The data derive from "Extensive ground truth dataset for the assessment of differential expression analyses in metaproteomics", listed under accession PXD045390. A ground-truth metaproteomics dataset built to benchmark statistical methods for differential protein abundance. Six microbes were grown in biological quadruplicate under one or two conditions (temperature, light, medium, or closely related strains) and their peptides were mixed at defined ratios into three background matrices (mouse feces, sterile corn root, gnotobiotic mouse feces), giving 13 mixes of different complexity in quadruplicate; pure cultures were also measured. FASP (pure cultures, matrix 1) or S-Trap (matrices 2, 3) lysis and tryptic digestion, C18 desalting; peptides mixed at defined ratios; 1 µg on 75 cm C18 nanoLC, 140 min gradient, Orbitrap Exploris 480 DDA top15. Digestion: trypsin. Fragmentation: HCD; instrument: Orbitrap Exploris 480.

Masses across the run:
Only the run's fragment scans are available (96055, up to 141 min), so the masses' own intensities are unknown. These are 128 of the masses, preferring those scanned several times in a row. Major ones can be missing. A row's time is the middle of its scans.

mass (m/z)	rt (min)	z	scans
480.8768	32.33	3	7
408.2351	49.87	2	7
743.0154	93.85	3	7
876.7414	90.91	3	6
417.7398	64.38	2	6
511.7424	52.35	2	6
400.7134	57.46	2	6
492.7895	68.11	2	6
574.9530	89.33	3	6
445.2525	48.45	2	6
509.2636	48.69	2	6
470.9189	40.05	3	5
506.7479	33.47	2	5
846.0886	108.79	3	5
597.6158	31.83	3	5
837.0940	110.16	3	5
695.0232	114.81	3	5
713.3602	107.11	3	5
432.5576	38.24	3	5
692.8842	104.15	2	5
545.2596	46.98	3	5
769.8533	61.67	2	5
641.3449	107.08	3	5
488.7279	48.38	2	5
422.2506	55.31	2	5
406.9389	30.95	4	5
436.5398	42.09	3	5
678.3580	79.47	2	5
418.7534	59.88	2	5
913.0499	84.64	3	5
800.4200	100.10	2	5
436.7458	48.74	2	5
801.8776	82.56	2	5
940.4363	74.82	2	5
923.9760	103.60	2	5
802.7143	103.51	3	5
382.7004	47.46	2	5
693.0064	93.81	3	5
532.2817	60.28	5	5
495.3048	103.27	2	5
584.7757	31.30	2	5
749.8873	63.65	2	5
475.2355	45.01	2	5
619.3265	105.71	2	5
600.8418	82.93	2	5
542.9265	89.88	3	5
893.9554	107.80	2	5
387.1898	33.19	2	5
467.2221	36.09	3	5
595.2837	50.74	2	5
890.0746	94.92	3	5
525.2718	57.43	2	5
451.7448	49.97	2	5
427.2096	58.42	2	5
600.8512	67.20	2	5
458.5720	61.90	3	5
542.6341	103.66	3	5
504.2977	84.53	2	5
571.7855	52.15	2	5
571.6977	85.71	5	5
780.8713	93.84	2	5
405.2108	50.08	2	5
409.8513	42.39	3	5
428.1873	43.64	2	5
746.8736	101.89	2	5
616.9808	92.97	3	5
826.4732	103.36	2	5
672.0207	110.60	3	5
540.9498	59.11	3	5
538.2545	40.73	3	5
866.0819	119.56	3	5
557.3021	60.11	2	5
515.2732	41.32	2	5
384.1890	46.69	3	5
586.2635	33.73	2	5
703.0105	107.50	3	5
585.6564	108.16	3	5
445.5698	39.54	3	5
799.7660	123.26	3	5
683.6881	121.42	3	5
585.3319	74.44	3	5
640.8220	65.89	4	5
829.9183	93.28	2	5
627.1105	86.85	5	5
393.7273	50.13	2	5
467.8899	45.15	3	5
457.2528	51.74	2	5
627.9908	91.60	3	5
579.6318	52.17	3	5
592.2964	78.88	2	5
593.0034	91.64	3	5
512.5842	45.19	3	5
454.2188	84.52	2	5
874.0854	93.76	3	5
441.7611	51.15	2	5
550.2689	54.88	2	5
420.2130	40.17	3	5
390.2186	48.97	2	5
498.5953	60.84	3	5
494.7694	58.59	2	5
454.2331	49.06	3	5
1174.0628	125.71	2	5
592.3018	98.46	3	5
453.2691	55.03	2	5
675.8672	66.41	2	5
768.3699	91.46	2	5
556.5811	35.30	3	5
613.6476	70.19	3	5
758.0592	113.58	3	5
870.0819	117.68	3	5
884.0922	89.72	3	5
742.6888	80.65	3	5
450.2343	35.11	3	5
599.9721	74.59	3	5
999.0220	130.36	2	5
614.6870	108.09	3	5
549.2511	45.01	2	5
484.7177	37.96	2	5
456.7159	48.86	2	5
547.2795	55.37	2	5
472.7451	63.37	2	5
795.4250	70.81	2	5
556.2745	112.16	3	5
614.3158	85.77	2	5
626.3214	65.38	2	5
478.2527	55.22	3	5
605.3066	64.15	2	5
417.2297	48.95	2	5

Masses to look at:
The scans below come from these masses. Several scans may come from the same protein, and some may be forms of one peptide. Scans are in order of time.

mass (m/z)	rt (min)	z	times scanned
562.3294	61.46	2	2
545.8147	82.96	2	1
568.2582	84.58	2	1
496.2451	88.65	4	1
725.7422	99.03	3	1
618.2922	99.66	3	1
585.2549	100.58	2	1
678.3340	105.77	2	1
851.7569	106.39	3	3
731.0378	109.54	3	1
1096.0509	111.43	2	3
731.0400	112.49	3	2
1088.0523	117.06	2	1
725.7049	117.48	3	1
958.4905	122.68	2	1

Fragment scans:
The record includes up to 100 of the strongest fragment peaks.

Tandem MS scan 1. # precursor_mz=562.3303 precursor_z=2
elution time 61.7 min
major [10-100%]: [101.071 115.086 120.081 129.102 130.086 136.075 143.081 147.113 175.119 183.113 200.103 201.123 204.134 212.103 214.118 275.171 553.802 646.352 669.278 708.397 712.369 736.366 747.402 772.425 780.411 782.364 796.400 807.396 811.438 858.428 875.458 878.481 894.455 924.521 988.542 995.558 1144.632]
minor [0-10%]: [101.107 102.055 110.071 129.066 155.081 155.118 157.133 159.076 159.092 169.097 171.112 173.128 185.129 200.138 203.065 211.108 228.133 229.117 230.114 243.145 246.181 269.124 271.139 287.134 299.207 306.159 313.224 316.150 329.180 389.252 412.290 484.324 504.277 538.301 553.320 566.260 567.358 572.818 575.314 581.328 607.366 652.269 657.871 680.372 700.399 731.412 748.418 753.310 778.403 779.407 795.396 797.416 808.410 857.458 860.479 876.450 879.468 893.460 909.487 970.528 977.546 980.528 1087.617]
Match: KALVMSTFVK - 99%
Peak labels: 147.11 is y1 +K, 246.18 is y2 +V, 581.33 is y5 +STF, 712.37 is y6 +M, 811.44 is y7 +V, 924.52 is y8 +L, 995.56 is y9 +A, 200.14 is b2 +KA, 313.22 is b3 +L, 412.29 is b4 +V, 731.41 is b7 +MST, 878.48 is b8 +F, 977.55 is b9 +V, 129.10 is y1-H2O, 130.09 is y1-NH3, 183.11 is b2-NH3, 101.11 is a1, 553.32 is parent-H2O^2, 120.08 is F immonium

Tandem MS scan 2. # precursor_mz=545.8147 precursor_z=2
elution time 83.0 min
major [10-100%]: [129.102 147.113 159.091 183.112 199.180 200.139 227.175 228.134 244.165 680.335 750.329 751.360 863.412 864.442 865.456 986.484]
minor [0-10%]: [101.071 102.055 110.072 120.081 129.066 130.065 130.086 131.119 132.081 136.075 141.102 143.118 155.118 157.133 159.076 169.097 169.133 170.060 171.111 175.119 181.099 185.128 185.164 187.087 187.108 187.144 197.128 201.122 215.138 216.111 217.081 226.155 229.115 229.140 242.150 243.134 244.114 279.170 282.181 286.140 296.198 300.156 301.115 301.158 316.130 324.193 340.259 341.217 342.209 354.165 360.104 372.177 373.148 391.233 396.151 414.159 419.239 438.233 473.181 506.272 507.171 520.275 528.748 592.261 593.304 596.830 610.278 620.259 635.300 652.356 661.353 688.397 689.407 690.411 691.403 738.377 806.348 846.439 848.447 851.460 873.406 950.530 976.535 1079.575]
Match: LILASSSPFR - 99%
Peak labels: 175.12 is y1 +R, 419.24 is y3 +PF, 506.27 is y4 +S, 593.30 is y5 +S, 680.34 is y6 +S, 227.18 is b2 +LI, 340.26 is b3 +L, 846.44 is y8-H2O, 199.18 is a2, 120.08 is F immonium
Probably co-isolated: NLIDDEFPK, charge 2, m/z 545.77; its peaks: 147.11 is y1, 228.13 is b2, 244.17 is y2, 341.22 is b3, 391.23 is y3, 520.28 is y4, 635.30 is y5, 750.33 is y6, 863.41 is y7

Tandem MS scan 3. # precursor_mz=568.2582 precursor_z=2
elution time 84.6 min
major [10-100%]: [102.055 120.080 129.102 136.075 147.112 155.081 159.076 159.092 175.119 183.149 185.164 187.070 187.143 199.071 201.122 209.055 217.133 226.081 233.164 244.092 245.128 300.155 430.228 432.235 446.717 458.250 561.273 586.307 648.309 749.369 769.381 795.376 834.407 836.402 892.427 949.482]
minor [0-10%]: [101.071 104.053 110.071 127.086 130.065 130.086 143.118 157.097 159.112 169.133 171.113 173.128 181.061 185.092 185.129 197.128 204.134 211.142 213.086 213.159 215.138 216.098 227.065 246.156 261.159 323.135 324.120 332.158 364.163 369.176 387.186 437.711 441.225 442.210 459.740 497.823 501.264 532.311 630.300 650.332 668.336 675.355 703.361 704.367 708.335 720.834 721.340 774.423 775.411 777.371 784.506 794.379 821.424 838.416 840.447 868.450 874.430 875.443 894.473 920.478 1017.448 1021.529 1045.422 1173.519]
Match: ENPFSEWAR - 90%
Peak labels: 175.12 is y1 +R, 246.16 is y2 +A, 432.24 is y3 +W, 561.27 is y4 +E, 648.31 is y5 +S, 795.38 is y6 +F, 892.43 is y7 +P, 446.72 is y7^2, 244.09 is b2 +EN, 630.30 is y5-H2O, 777.37 is y6-H2O, 437.71 is y7-H2O^2, 226.08 is b2-H2O, 227.07 is b2-NH3, 323.14 is b3-H2O, 324.12 is b3-NH3, 102.06 is a1, 216.10 is a2, 332.16 is int PFS, 120.08 is F immonium, 159.09 is W immonium
Probably co-isolated: DALSYQPWR, charge 2, m/z 568.28; its peaks: 187.07 is b2, 300.16 is b3, 387.19 is b4, 458.25 is y3, 586.31 is y4, 749.37 is y5, 836.40 is y6, 949.48 is y7

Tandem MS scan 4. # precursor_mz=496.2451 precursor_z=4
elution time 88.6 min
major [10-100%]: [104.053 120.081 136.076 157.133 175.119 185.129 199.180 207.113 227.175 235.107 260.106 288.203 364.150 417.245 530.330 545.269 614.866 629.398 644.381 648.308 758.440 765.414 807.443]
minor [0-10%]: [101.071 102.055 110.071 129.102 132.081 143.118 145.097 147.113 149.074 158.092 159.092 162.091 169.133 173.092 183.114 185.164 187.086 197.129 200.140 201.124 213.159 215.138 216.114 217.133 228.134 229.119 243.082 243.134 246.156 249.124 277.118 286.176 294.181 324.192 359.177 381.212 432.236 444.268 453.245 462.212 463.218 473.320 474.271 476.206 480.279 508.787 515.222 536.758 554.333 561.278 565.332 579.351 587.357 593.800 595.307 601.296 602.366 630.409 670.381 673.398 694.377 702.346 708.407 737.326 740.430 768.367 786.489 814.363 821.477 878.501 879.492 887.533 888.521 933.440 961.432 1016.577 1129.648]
Match: KFDAIDRENPFSEWAR at M+1 - 90%
Peak labels: 175.12 is y1 +R, 246.16 is y2 +A, 432.24 is y3 +W, 561.28 is y4 +E, 648.31 is y5 +S, 545.27 is b9^2, 593.80 is b10^2 +P, 158.09 is y1-NH3, 536.76 is b9-NH3^2, 102.06 is E immonium, 120.08 is F immonium, 159.09 is W immonium

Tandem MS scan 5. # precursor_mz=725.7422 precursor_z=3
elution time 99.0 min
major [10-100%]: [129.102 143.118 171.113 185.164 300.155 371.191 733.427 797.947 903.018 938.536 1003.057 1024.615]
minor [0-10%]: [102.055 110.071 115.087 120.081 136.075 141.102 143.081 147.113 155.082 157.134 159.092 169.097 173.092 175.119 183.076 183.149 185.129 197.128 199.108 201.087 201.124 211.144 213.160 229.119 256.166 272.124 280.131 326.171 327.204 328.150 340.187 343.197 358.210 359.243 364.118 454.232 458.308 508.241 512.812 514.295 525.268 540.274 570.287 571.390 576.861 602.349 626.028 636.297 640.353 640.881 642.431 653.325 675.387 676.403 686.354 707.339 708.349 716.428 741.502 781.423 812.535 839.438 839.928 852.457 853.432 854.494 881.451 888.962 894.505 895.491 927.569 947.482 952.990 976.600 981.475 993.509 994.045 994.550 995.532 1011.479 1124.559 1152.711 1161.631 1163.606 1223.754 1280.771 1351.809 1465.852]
Match: AVEAPLENAGAKPDAVALVLAR - 99%
Peak labels: 175.12 is y1 +R, 359.24 is y3 +LA, 458.31 is y4 +V, 571.39 is y5 +L, 642.43 is y6 +A, 741.50 is y7 +V, 812.54 is y8 +A, 927.57 is y9 +D, 1024.62 is y10 +P, 512.81 is y10^2, 1152.71 is y11 +K, 576.86 is y11^2, 1223.75 is y12 +A, 1280.77 is y13 +G, 640.88 is y13^2, 1351.81 is y14 +A, 676.40 is y14^2, 1465.85 is y15 +N, 733.43 is y15^2, 797.95 is y16^2 +E, 854.49 is y17^2 +L, 903.02 is y18^2 +P, 938.54 is y19^2 +A, 626.03 is y19^3, 1003.06 is y20^2 +E, 171.11 is b2 +AV, 300.16 is b3 +E, 371.19 is b4 +A, 894.51 is y18-NH3^2, 994.05 is y20-H2O^2, 994.55 is y20-NH3^2, 143.12 is a2, 343.20 is a4, 141.10 is int AP-CO, 157.13 is int AL-CO, 169.10 is int AP, 173.09 is int EA-CO, 183.08 is int EA-H2O, 183.15 is int PL-CO, 185.13 is int AL, 185.16 is int LV-CO, 201.09 is int EA, 201.12 is int VE-CO, 211.14 is int PL, 213.16 is int LV, 229.12 is int VE, 340.19 is int PLE, 454.23 is int PLEN, 525.27 is int PLENA, 102.06 is E immonium

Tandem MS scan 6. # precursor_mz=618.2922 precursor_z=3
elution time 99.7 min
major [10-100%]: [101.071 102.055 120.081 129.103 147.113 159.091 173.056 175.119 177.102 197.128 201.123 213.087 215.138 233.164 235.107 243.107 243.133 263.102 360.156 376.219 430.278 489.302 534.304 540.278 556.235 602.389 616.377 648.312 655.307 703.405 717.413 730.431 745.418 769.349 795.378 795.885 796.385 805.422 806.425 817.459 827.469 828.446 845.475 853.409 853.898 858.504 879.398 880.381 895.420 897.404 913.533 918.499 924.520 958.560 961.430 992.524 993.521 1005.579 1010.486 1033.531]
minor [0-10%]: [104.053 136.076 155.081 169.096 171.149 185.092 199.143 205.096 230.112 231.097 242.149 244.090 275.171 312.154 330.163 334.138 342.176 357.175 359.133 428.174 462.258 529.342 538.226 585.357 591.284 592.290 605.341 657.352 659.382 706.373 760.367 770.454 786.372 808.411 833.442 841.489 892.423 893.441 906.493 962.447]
Relative to scan 3, this peptide measures about 717.35 Da heavier. Recurring here: scan 3's y1, y5, y6 and y7. Shifted by that mass: scan 3's b2 to 961.43 (b8 here).
Match: FDAIDRENPFSEWAR - 99%
Peak labels: 175.12 is y1 +R, 648.31 is y5, 795.38 is y6 +F, 892.42 is y7 +P, 760.37 is y12^2, 795.89 is y13^2 +A, 853.41 is y14^2 +D, 263.10 is b2 +FD, 334.14 is b3 +A, 961.43 is b8, 235.11 is a2, 102.06 is E immonium, 120.08 is F immonium, 159.09 is W immonium, 796.39 is y13^2 M+1
Probably co-isolated: GDGPTQVNQIQDLLTQK, charge 3, m/z 618.99; its peaks: 147.11 is y1, 173.06 is b2, 275.17 is y2, 376.22 is y3, 428.17 is b5, 489.30 is y4, 556.24 is b6, 602.39 is y5, 655.31 is b7, 717.41 is y6, 769.35 is b8, 845.48 is y7, 897.40 is b9, 958.56 is y8, 1010.49 is b10

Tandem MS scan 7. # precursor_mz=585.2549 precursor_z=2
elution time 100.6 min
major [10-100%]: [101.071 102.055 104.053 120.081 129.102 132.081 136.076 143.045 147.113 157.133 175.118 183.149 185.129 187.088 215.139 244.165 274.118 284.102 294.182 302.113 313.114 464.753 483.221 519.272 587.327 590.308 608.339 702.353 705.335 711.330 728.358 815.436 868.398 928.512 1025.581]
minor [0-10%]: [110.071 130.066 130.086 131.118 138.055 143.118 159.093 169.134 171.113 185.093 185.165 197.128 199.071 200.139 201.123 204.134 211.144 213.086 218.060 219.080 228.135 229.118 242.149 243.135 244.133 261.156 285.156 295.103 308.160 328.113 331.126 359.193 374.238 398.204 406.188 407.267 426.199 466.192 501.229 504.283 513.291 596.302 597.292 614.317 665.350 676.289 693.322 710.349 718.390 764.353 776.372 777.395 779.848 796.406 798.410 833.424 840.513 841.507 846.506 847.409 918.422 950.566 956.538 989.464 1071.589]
Match: DWYDALC[Carbamidomethyl]AR - 99%
Peak labels: 175.12 is y1 +R, 406.19 is y3 +C[Carbamidomethyl]A, 519.27 is y4 +L, 590.31 is y5 +A, 705.34 is y6 +D, 868.40 is y7 +Y, 302.11 is b2 +DW, 284.10 is b2-H2O, 274.12 is a2, 136.08 is Y immonium, 159.09 is W immonium
Probably co-isolated: ESNLGLNPIIDGQNLR, charge 3, m/z 584.98; its peaks: 331.13 is b3, 501.23 is b5, 587.33 is y5, 614.32 is b6, 702.35 is y6, 728.36 is b7, 815.44 is y7

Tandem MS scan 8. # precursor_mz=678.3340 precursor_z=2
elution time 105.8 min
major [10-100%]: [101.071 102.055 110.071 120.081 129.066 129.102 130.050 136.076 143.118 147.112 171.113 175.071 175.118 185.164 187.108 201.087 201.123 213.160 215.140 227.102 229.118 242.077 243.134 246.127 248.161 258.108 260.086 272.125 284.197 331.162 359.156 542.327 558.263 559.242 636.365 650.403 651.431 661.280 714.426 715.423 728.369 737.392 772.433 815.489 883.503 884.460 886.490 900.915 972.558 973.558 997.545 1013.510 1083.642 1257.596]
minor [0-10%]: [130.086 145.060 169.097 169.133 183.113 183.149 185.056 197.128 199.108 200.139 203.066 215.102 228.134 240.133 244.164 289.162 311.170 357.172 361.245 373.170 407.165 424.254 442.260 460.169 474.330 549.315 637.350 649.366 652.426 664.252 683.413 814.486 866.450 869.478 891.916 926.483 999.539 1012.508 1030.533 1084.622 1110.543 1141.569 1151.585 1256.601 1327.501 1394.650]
Match: unidentified
Seems to contain ions of: DSGAEVIELPGDHHFDENYDLLTK, charge 4, m/z 679.32; its peaks: 147.11 is y1, 203.07 is b2, 248.16 is y2, 260.09 is b3, 361.25 is y3, 460.17 is b5, 474.33 is y4, 1257.60 is y10, 1394.65 is y11

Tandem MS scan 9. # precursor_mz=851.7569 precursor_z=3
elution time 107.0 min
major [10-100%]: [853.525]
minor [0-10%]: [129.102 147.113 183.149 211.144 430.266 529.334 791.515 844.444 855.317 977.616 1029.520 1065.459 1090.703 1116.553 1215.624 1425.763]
Match: unassigned

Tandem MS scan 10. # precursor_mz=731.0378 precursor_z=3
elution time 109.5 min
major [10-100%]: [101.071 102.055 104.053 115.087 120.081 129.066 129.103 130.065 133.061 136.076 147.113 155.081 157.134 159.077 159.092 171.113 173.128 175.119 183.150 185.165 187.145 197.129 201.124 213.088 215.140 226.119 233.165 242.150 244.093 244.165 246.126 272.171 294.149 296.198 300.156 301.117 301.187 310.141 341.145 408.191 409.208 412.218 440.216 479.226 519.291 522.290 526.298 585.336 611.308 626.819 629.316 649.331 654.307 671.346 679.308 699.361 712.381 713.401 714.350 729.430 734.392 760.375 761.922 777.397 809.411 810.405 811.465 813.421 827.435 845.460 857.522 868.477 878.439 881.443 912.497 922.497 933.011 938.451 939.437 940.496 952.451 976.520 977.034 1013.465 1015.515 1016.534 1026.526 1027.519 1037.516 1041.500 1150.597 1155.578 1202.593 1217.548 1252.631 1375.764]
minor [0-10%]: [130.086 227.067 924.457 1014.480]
Match: LGLETDPPDVLYTQGLANM[Oxidation]K - 99%
Peak labels: 147.11 is y1 +K, 294.15 is y2 +M[Oxidation], 408.19 is y3 +N, 479.23 is y4 +A, 649.33 is y6 +GL, 777.40 is y7 +Q, 878.44 is y8 +T, 1041.50 is y9 +Y, 171.11 is b2 +LG, 629.32 is b6, 938.45 is b9 +PPD, 1037.52 is b10 +V, 1150.60 is b11 +L, 129.10 is y1-H2O, 130.09 is y1-NH3, 585.34 is y6-CH4SO, 760.38 is y7-NH3, 611.31 is b6-H2O, 300.16 is int GLE, 310.14 is int DPP, 409.21 is int PPDV, 522.29 is int PPDVL, 101.07 is Q immonium, 102.06 is E immonium, 104.05 is M immonium, 136.08 is Y immonium
Probably co-isolated: GAISENVFFNASVKPLPGFAK, charge 3, m/z 731.73; its peaks: 129.07 is b2, 242.15 is b3, 519.29 is y5, 729.43 is y7, 857.52 is y8, 1375.76 is y13

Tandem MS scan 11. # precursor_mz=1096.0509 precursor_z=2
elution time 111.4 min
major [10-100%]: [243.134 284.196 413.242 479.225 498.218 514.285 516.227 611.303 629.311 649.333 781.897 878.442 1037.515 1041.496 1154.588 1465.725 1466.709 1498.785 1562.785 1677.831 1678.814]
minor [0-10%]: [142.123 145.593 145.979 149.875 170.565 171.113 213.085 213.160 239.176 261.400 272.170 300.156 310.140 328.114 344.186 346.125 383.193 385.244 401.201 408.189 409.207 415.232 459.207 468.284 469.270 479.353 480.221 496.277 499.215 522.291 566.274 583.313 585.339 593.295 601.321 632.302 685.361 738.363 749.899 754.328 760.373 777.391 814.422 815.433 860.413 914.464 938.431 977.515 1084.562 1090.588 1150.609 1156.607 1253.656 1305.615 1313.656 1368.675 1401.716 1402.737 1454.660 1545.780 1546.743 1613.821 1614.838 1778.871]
The same neutral mass as scan 10, at another charge, but 2 min later. Shared peaks include scan 10's b10, b11, y3, y4, y6, y7, y8 and y9.
Match: LGLETDPPDVLYTQGLANM[Oxidation]K - 99%
Peak labels: 408.19 is y3 +NM[Oxidation]K, 479.23 is y4 +A, 649.33 is y6 +GL, 777.39 is y7 +Q, 878.44 is y8 +T, 1041.50 is y9 +Y, 1154.59 is y10 +L, 1253.66 is y11 +V, 1368.68 is y12 +D, 1465.73 is y13 +P, 1562.79 is y14 +P, 781.90 is y14^2, 1677.83 is y15 +D, 1778.87 is y16 +T, 171.11 is b2 +LG, 284.20 is b3 +L, 413.24 is b4 +E, 514.29 is b5 +T, 629.31 is b6 +D, 938.43 is b9 +PPD, 1037.52 is b10 +V, 1150.61 is b11 +L, 1313.66 is b12 +Y, 415.23 is y4-CH4SO, 632.30 is y6-NH3, 760.37 is y7-NH3, 860.41 is y8-H2O, 1090.59 is y10-CH4SO, 1498.79 is y14-CH4SO, 1545.78 is y14-NH3, 749.90 is y14-CH4SO^2, 1613.82 is y15-CH4SO, 496.28 is b5-H2O, 611.30 is b6-H2O, 385.24 is a4, 601.32 is a6, 213.09 is int DP, 213.16 is int VL, 243.13 is int LE, 300.16 is int GLE, 310.14 is int DPP, 328.11 is int ETD-H2O, 346.13 is int ETD, 401.20 is int GLET, 409.21 is int PPDV, 459.21 is int LETD, 522.29 is int PPDVL, 1614.84 is y15-CH4SO M+1

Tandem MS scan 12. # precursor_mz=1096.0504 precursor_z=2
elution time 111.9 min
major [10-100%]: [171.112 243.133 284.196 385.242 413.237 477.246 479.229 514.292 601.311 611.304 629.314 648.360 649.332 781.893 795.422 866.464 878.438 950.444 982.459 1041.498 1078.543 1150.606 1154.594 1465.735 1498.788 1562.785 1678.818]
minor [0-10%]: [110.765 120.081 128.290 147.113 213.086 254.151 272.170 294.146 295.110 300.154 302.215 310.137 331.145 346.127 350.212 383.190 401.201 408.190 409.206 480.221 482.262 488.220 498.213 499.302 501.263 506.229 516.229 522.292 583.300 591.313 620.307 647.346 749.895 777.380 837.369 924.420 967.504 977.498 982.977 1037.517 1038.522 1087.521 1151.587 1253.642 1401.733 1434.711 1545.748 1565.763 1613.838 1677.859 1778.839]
Same precursor as scan 11. Recurring here: scan 11's y8, y9, y10, y11, y13, y14, y14^2 and y16.
Match: LGLETDPPDVLYTQGLANM[Oxidation]K - 99%
Peak labels: 147.11 is y1 +K, 294.15 is y2 +M[Oxidation], 408.19 is y3 +N, 479.23 is y4 +A, 649.33 is y6 +GL, 777.38 is y7 +Q, 878.44 is y8 +T, 1041.50 is y9 +Y, 1154.59 is y10 +L, 1253.64 is y11 +V, 1465.74 is y13 +PD, 1562.79 is y14 +P, 781.89 is y14^2, 1778.84 is y16 +TD, 171.11 is b2 +LG, 284.20 is b3 +L, 413.24 is b4 +E, 514.29 is b5 +T, 629.31 is b6 +D, 1037.52 is b10, 1150.61 is b11 +L, 977.50 is y9-CH4SO, 1401.73 is y13-CH4SO, 1498.79 is y14-CH4SO, 1545.75 is y14-NH3, 749.90 is y14-CH4SO^2, 611.30 is b6-H2O, 385.24 is a4, 1087.52 is parent-NH3^2, 213.09 is int DP, 243.13 is int LE, 300.15 is int GLE, 310.14 is int DPP, 401.20 is int GLET, 409.21 is int PPDV, 522.29 is int PPDVL

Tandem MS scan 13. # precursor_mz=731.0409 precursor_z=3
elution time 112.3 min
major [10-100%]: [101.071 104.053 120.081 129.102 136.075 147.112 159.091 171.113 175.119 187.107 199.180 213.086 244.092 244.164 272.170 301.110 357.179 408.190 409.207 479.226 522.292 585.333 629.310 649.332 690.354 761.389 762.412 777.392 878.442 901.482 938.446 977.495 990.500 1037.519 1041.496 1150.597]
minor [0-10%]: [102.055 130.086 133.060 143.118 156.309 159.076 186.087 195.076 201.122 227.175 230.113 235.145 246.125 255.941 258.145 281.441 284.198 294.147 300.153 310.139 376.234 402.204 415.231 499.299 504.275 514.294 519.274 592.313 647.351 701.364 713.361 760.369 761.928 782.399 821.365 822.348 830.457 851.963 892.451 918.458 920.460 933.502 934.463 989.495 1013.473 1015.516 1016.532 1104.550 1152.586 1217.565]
Same precursor as scan 10, but 3 min later. Recurring here: scan 10's y1, y2, y3, y4, y6, y7, y8 and y9.
Match: LGLETDPPDVLYTQGLANM[Oxidation]K - 99%
Peak labels: 147.11 is y1 +K, 294.15 is y2 +M[Oxidation], 408.19 is y3 +N, 479.23 is y4 +A, 592.31 is y5 +L, 649.33 is y6 +G, 777.39 is y7 +Q, 878.44 is y8 +T, 1041.50 is y9 +Y, 171.11 is b2 +LG, 284.20 is b3 +L, 514.29 is b5 +ET, 629.31 is b6 +D, 938.45 is b9 +PPD, 1037.52 is b10 +V, 1150.60 is b11 +L, 129.10 is y1-H2O, 130.09 is y1-NH3, 415.23 is y4-CH4SO, 585.33 is y6-CH4SO, 760.37 is y7-NH3, 143.12 is a2, 186.09 is int QG, 213.09 is int DP, 230.11 is int TQ, 300.15 is int GLE, 310.14 is int DPP, 409.21 is int PPDV, 522.29 is int PPDVL, 101.07 is Q immonium, 102.06 is E immonium, 104.05 is M immonium, 136.08 is Y immonium

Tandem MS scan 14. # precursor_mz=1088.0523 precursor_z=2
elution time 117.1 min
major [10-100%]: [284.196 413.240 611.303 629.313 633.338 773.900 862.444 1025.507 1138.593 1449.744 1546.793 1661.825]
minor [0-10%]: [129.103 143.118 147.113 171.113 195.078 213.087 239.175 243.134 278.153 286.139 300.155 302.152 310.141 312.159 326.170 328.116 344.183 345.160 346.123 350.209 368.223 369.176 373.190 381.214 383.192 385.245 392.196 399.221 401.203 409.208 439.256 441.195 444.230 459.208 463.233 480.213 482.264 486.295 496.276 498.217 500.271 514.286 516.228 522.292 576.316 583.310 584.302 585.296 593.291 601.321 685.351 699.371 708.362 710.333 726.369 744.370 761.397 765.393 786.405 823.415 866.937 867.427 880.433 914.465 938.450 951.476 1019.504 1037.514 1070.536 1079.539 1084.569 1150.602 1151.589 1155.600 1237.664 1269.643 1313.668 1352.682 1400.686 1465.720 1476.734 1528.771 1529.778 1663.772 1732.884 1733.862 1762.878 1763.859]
Compared with scan 12, the neutral mass is about 16.00 Da lighter. Recurring here: scan 12's b2, b3, b4, b5, b6, b10, b11 and y1. Shifted by that mass: that scan's y2 to 278.15, y3 to 392.20, y4 to 463.23, y6 to 633.34, y7 to 761.40.
Match: LGLETDPPDVLYTQGLANMK - 99%
Peak labels: 147.11 is y1 +K, 278.15 is y2 +M, 392.20 is y3 +N, 463.23 is y4 +A, 576.32 is y5 +L, 633.34 is y6 +G, 761.40 is y7 +Q, 862.44 is y8 +T, 1025.51 is y9 +Y, 1138.59 is y10 +L, 1237.66 is y11 +V, 1352.68 is y12 +D, 1449.74 is y13 +P, 1546.79 is y14 +P, 773.90 is y14^2, 1661.83 is y15 +D, 1762.88 is y16 +T, 171.11 is b2 +LG, 284.20 is b3 +L, 413.24 is b4 +E, 514.29 is b5 +T, 629.31 is b6 +D, 726.37 is b7 +P, 823.42 is b8 +P, 938.45 is b9 +D, 1037.51 is b10 +V, 1150.60 is b11 +L, 1313.67 is b12 +Y, 129.10 is y1-H2O, 744.37 is y7-NH3, 1528.77 is y14-H2O, 1529.78 is y14-NH3, 765.39 is y14-NH3^2, 496.28 is b5-H2O, 611.30 is b6-H2O, 708.36 is b7-H2O, 1019.50 is b10-H2O, 143.12 is a2, 385.25 is a4, 486.30 is a5, 601.32 is a6, 1079.54 is parent-NH3^2, 213.09 is int DP, 243.13 is int LE, 300.16 is int GLE, 310.14 is int DPP, 326.17 is int LET-H2O, 328.12 is int ETD-H2O, 344.18 is int LET, 346.12 is int ETD, 401.20 is int GLET, 409.21 is int PPDV, 459.21 is int LETD, 522.29 is int PPDVL, 685.35 is int PPDVLY
Probably co-isolated: MVAAAPGLSAEQVAAVTADFEK, charge 2, m/z 1088.55; its peaks: 302.15 is b3, 373.19 is b4, 444.23 is b5, 710.33 is y6, 951.48 is y9, 1465.72 is y14, 1732.88 is y17

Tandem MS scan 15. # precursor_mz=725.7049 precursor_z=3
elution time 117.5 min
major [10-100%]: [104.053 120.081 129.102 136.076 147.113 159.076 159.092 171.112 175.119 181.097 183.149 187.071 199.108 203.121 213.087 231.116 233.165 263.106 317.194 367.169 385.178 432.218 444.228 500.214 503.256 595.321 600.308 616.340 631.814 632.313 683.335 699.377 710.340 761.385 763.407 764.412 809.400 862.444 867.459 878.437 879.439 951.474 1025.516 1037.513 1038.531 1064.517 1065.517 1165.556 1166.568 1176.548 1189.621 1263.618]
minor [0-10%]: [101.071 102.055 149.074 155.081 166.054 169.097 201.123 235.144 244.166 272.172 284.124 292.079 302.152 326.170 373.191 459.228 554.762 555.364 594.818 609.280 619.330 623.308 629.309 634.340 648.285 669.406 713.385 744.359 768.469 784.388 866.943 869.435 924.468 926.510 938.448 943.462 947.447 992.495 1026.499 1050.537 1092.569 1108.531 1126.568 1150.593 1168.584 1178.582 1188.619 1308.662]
Same neutral mass as scan 14, at another charge and at about the same time. Shared peaks include that scan's b6, b9, b10, b11, y1, y7, y8 and y9.
Match: LGLETDPPDVLYTQGLANMK - 90%
Peak labels: 147.11 is y1 +K, 761.39 is y7, 862.44 is y8 +T, 1025.52 is y9 +Y, 619.33 is y11^2 +VL, 171.11 is b2 +LG, 629.31 is b6, 938.45 is b9 +PPD, 1037.51 is b10 +V, 1150.59 is b11 +L, 129.10 is y1-H2O, 744.36 is y7-NH3, 101.07 is Q immonium, 102.06 is E immonium, 104.05 is M immonium, 136.08 is Y immonium
Probably co-isolated: MVAAAPGLSAEQVAAVTADFEK, charge 3, m/z 726.04; its peaks: 231.12 is b2, 302.15 is b3, 373.19 is b4, 444.23 is b5, 809.40 is y7, 951.47 is y9, 1050.54 is y10

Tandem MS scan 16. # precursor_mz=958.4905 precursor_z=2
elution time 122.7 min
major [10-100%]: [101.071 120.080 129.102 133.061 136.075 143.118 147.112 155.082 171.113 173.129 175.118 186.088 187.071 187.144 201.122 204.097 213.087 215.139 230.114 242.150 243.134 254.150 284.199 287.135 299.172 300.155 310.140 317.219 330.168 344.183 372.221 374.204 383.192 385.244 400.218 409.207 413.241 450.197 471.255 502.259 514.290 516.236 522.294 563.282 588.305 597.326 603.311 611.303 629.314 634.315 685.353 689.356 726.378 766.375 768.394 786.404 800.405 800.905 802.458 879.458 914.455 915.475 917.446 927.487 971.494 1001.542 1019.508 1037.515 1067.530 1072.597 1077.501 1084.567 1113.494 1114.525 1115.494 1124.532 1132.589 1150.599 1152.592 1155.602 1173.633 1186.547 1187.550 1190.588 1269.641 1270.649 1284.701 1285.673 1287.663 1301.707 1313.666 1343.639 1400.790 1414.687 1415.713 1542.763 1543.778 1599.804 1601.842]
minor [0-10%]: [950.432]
Relative to scan 14, the neutral mass is about 259.12 Da lighter. The peaks in common include that scan's b3, b4, b5, b6, b7, b10, b11 and b12. Moved by the same mass: scan 14's y8 to 603.31 (y6 here), y9 to 766.38 (y7 here), y10 to 879.46 (y8 here), y14 to 1287.66 (y12 here).
Match: LGLETDPPDVLYTQGLAN - 99%
Peak labels: 133.06 is y1 +N, 204.10 is y2 +A, 374.20 is y4 +GL, 502.26 is y5 +Q, 603.31 is y6 +T, 766.38 is y7 +Y, 879.46 is y8 +L, 1190.59 is y11 +PDV, 1287.66 is y12 +P, 171.11 is b2 +LG, 284.20 is b3 +L, 413.24 is b4 +E, 514.29 is b5 +T, 629.31 is b6 +D, 726.38 is b7 +P, 1037.52 is b10 +PDV, 1150.60 is b11 +L, 1313.67 is b12 +Y, 1414.69 is b13 +T, 1542.76 is b14 +Q, 1599.80 is b15 +G, 186.09 is y2-H2O, 187.07 is y2-NH3, 299.17 is y3-H2O, 300.16 is y3-NH3, 1269.64 is y12-H2O, 1270.65 is y12-NH3, 611.30 is b6-H2O, 1019.51 is b10-H2O, 1132.59 is b11-H2O, 143.12 is a2, 385.24 is a4, 1285.67 is a12, 213.09 is int DP, 215.14 is int LE-CO, 230.11 is int TQ, 242.15 is int GLA, 243.13 is int LE, 287.14 is int TQG, 310.14 is int DPP, 344.18 is int LET, 400.22 is int TQGL, 409.21 is int PPDV, 450.20 is int YTQG, 522.29 is int PPDVL, 588.31 is int PDVLY, 685.35 is int PPDVLY, 689.36 is int PDVLYT, 101.07 is Q immonium, 136.08 is Y immonium, 1543.78 is b14 M+1

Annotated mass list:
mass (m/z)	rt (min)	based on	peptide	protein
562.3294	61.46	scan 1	KALVMSTFVK	comL
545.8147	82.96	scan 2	LILASSSPFR	RL0002
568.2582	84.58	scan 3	ENPFSEWAR	comL
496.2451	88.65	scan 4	KFDAIDRENPFSEWAR at M+1	comL
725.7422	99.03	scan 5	AVEAPLENAGAKPDAVALVLAR	RL0002
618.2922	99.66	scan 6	FDAIDRENPFSEWAR	comL
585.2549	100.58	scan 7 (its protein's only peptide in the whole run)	DWYDALC[Carbamidomethyl]AR	Esterase/lipase (Q1M7C2) (rests on one peptide)
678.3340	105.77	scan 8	unknown	-
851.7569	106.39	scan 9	unknown	-
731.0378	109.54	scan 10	LGLETDPPDVLYTQGLANM[Oxidation]K	comL
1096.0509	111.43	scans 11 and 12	LGLETDPPDVLYTQGLANM[Oxidation]K	comL
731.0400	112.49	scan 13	LGLETDPPDVLYTQGLANM[Oxidation]K	comL
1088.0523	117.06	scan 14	LGLETDPPDVLYTQGLANMK	comL
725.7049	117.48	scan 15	LGLETDPPDVLYTQGLANMK	comL
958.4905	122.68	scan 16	LGLETDPPDVLYTQGLAN	comL

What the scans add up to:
- Scans 1, 3, 4, 6, 10, 11, 12, 13, 14, 15 and 16: 6 peptides of Outer membrane protein assembly factor BamD (comL, Q1ME44, Rhizobium johnstonii). These scans cover residues 43-62 and 72-97 of its 289 residues.
- Scans 2 and 5: 2 peptides of 7-methyl-GTP pyrophosphatase (RL0002, Q1MNF5, Rhizobium johnstonii). These scans cover residues 5-14 and 36-57 of its 199 residues.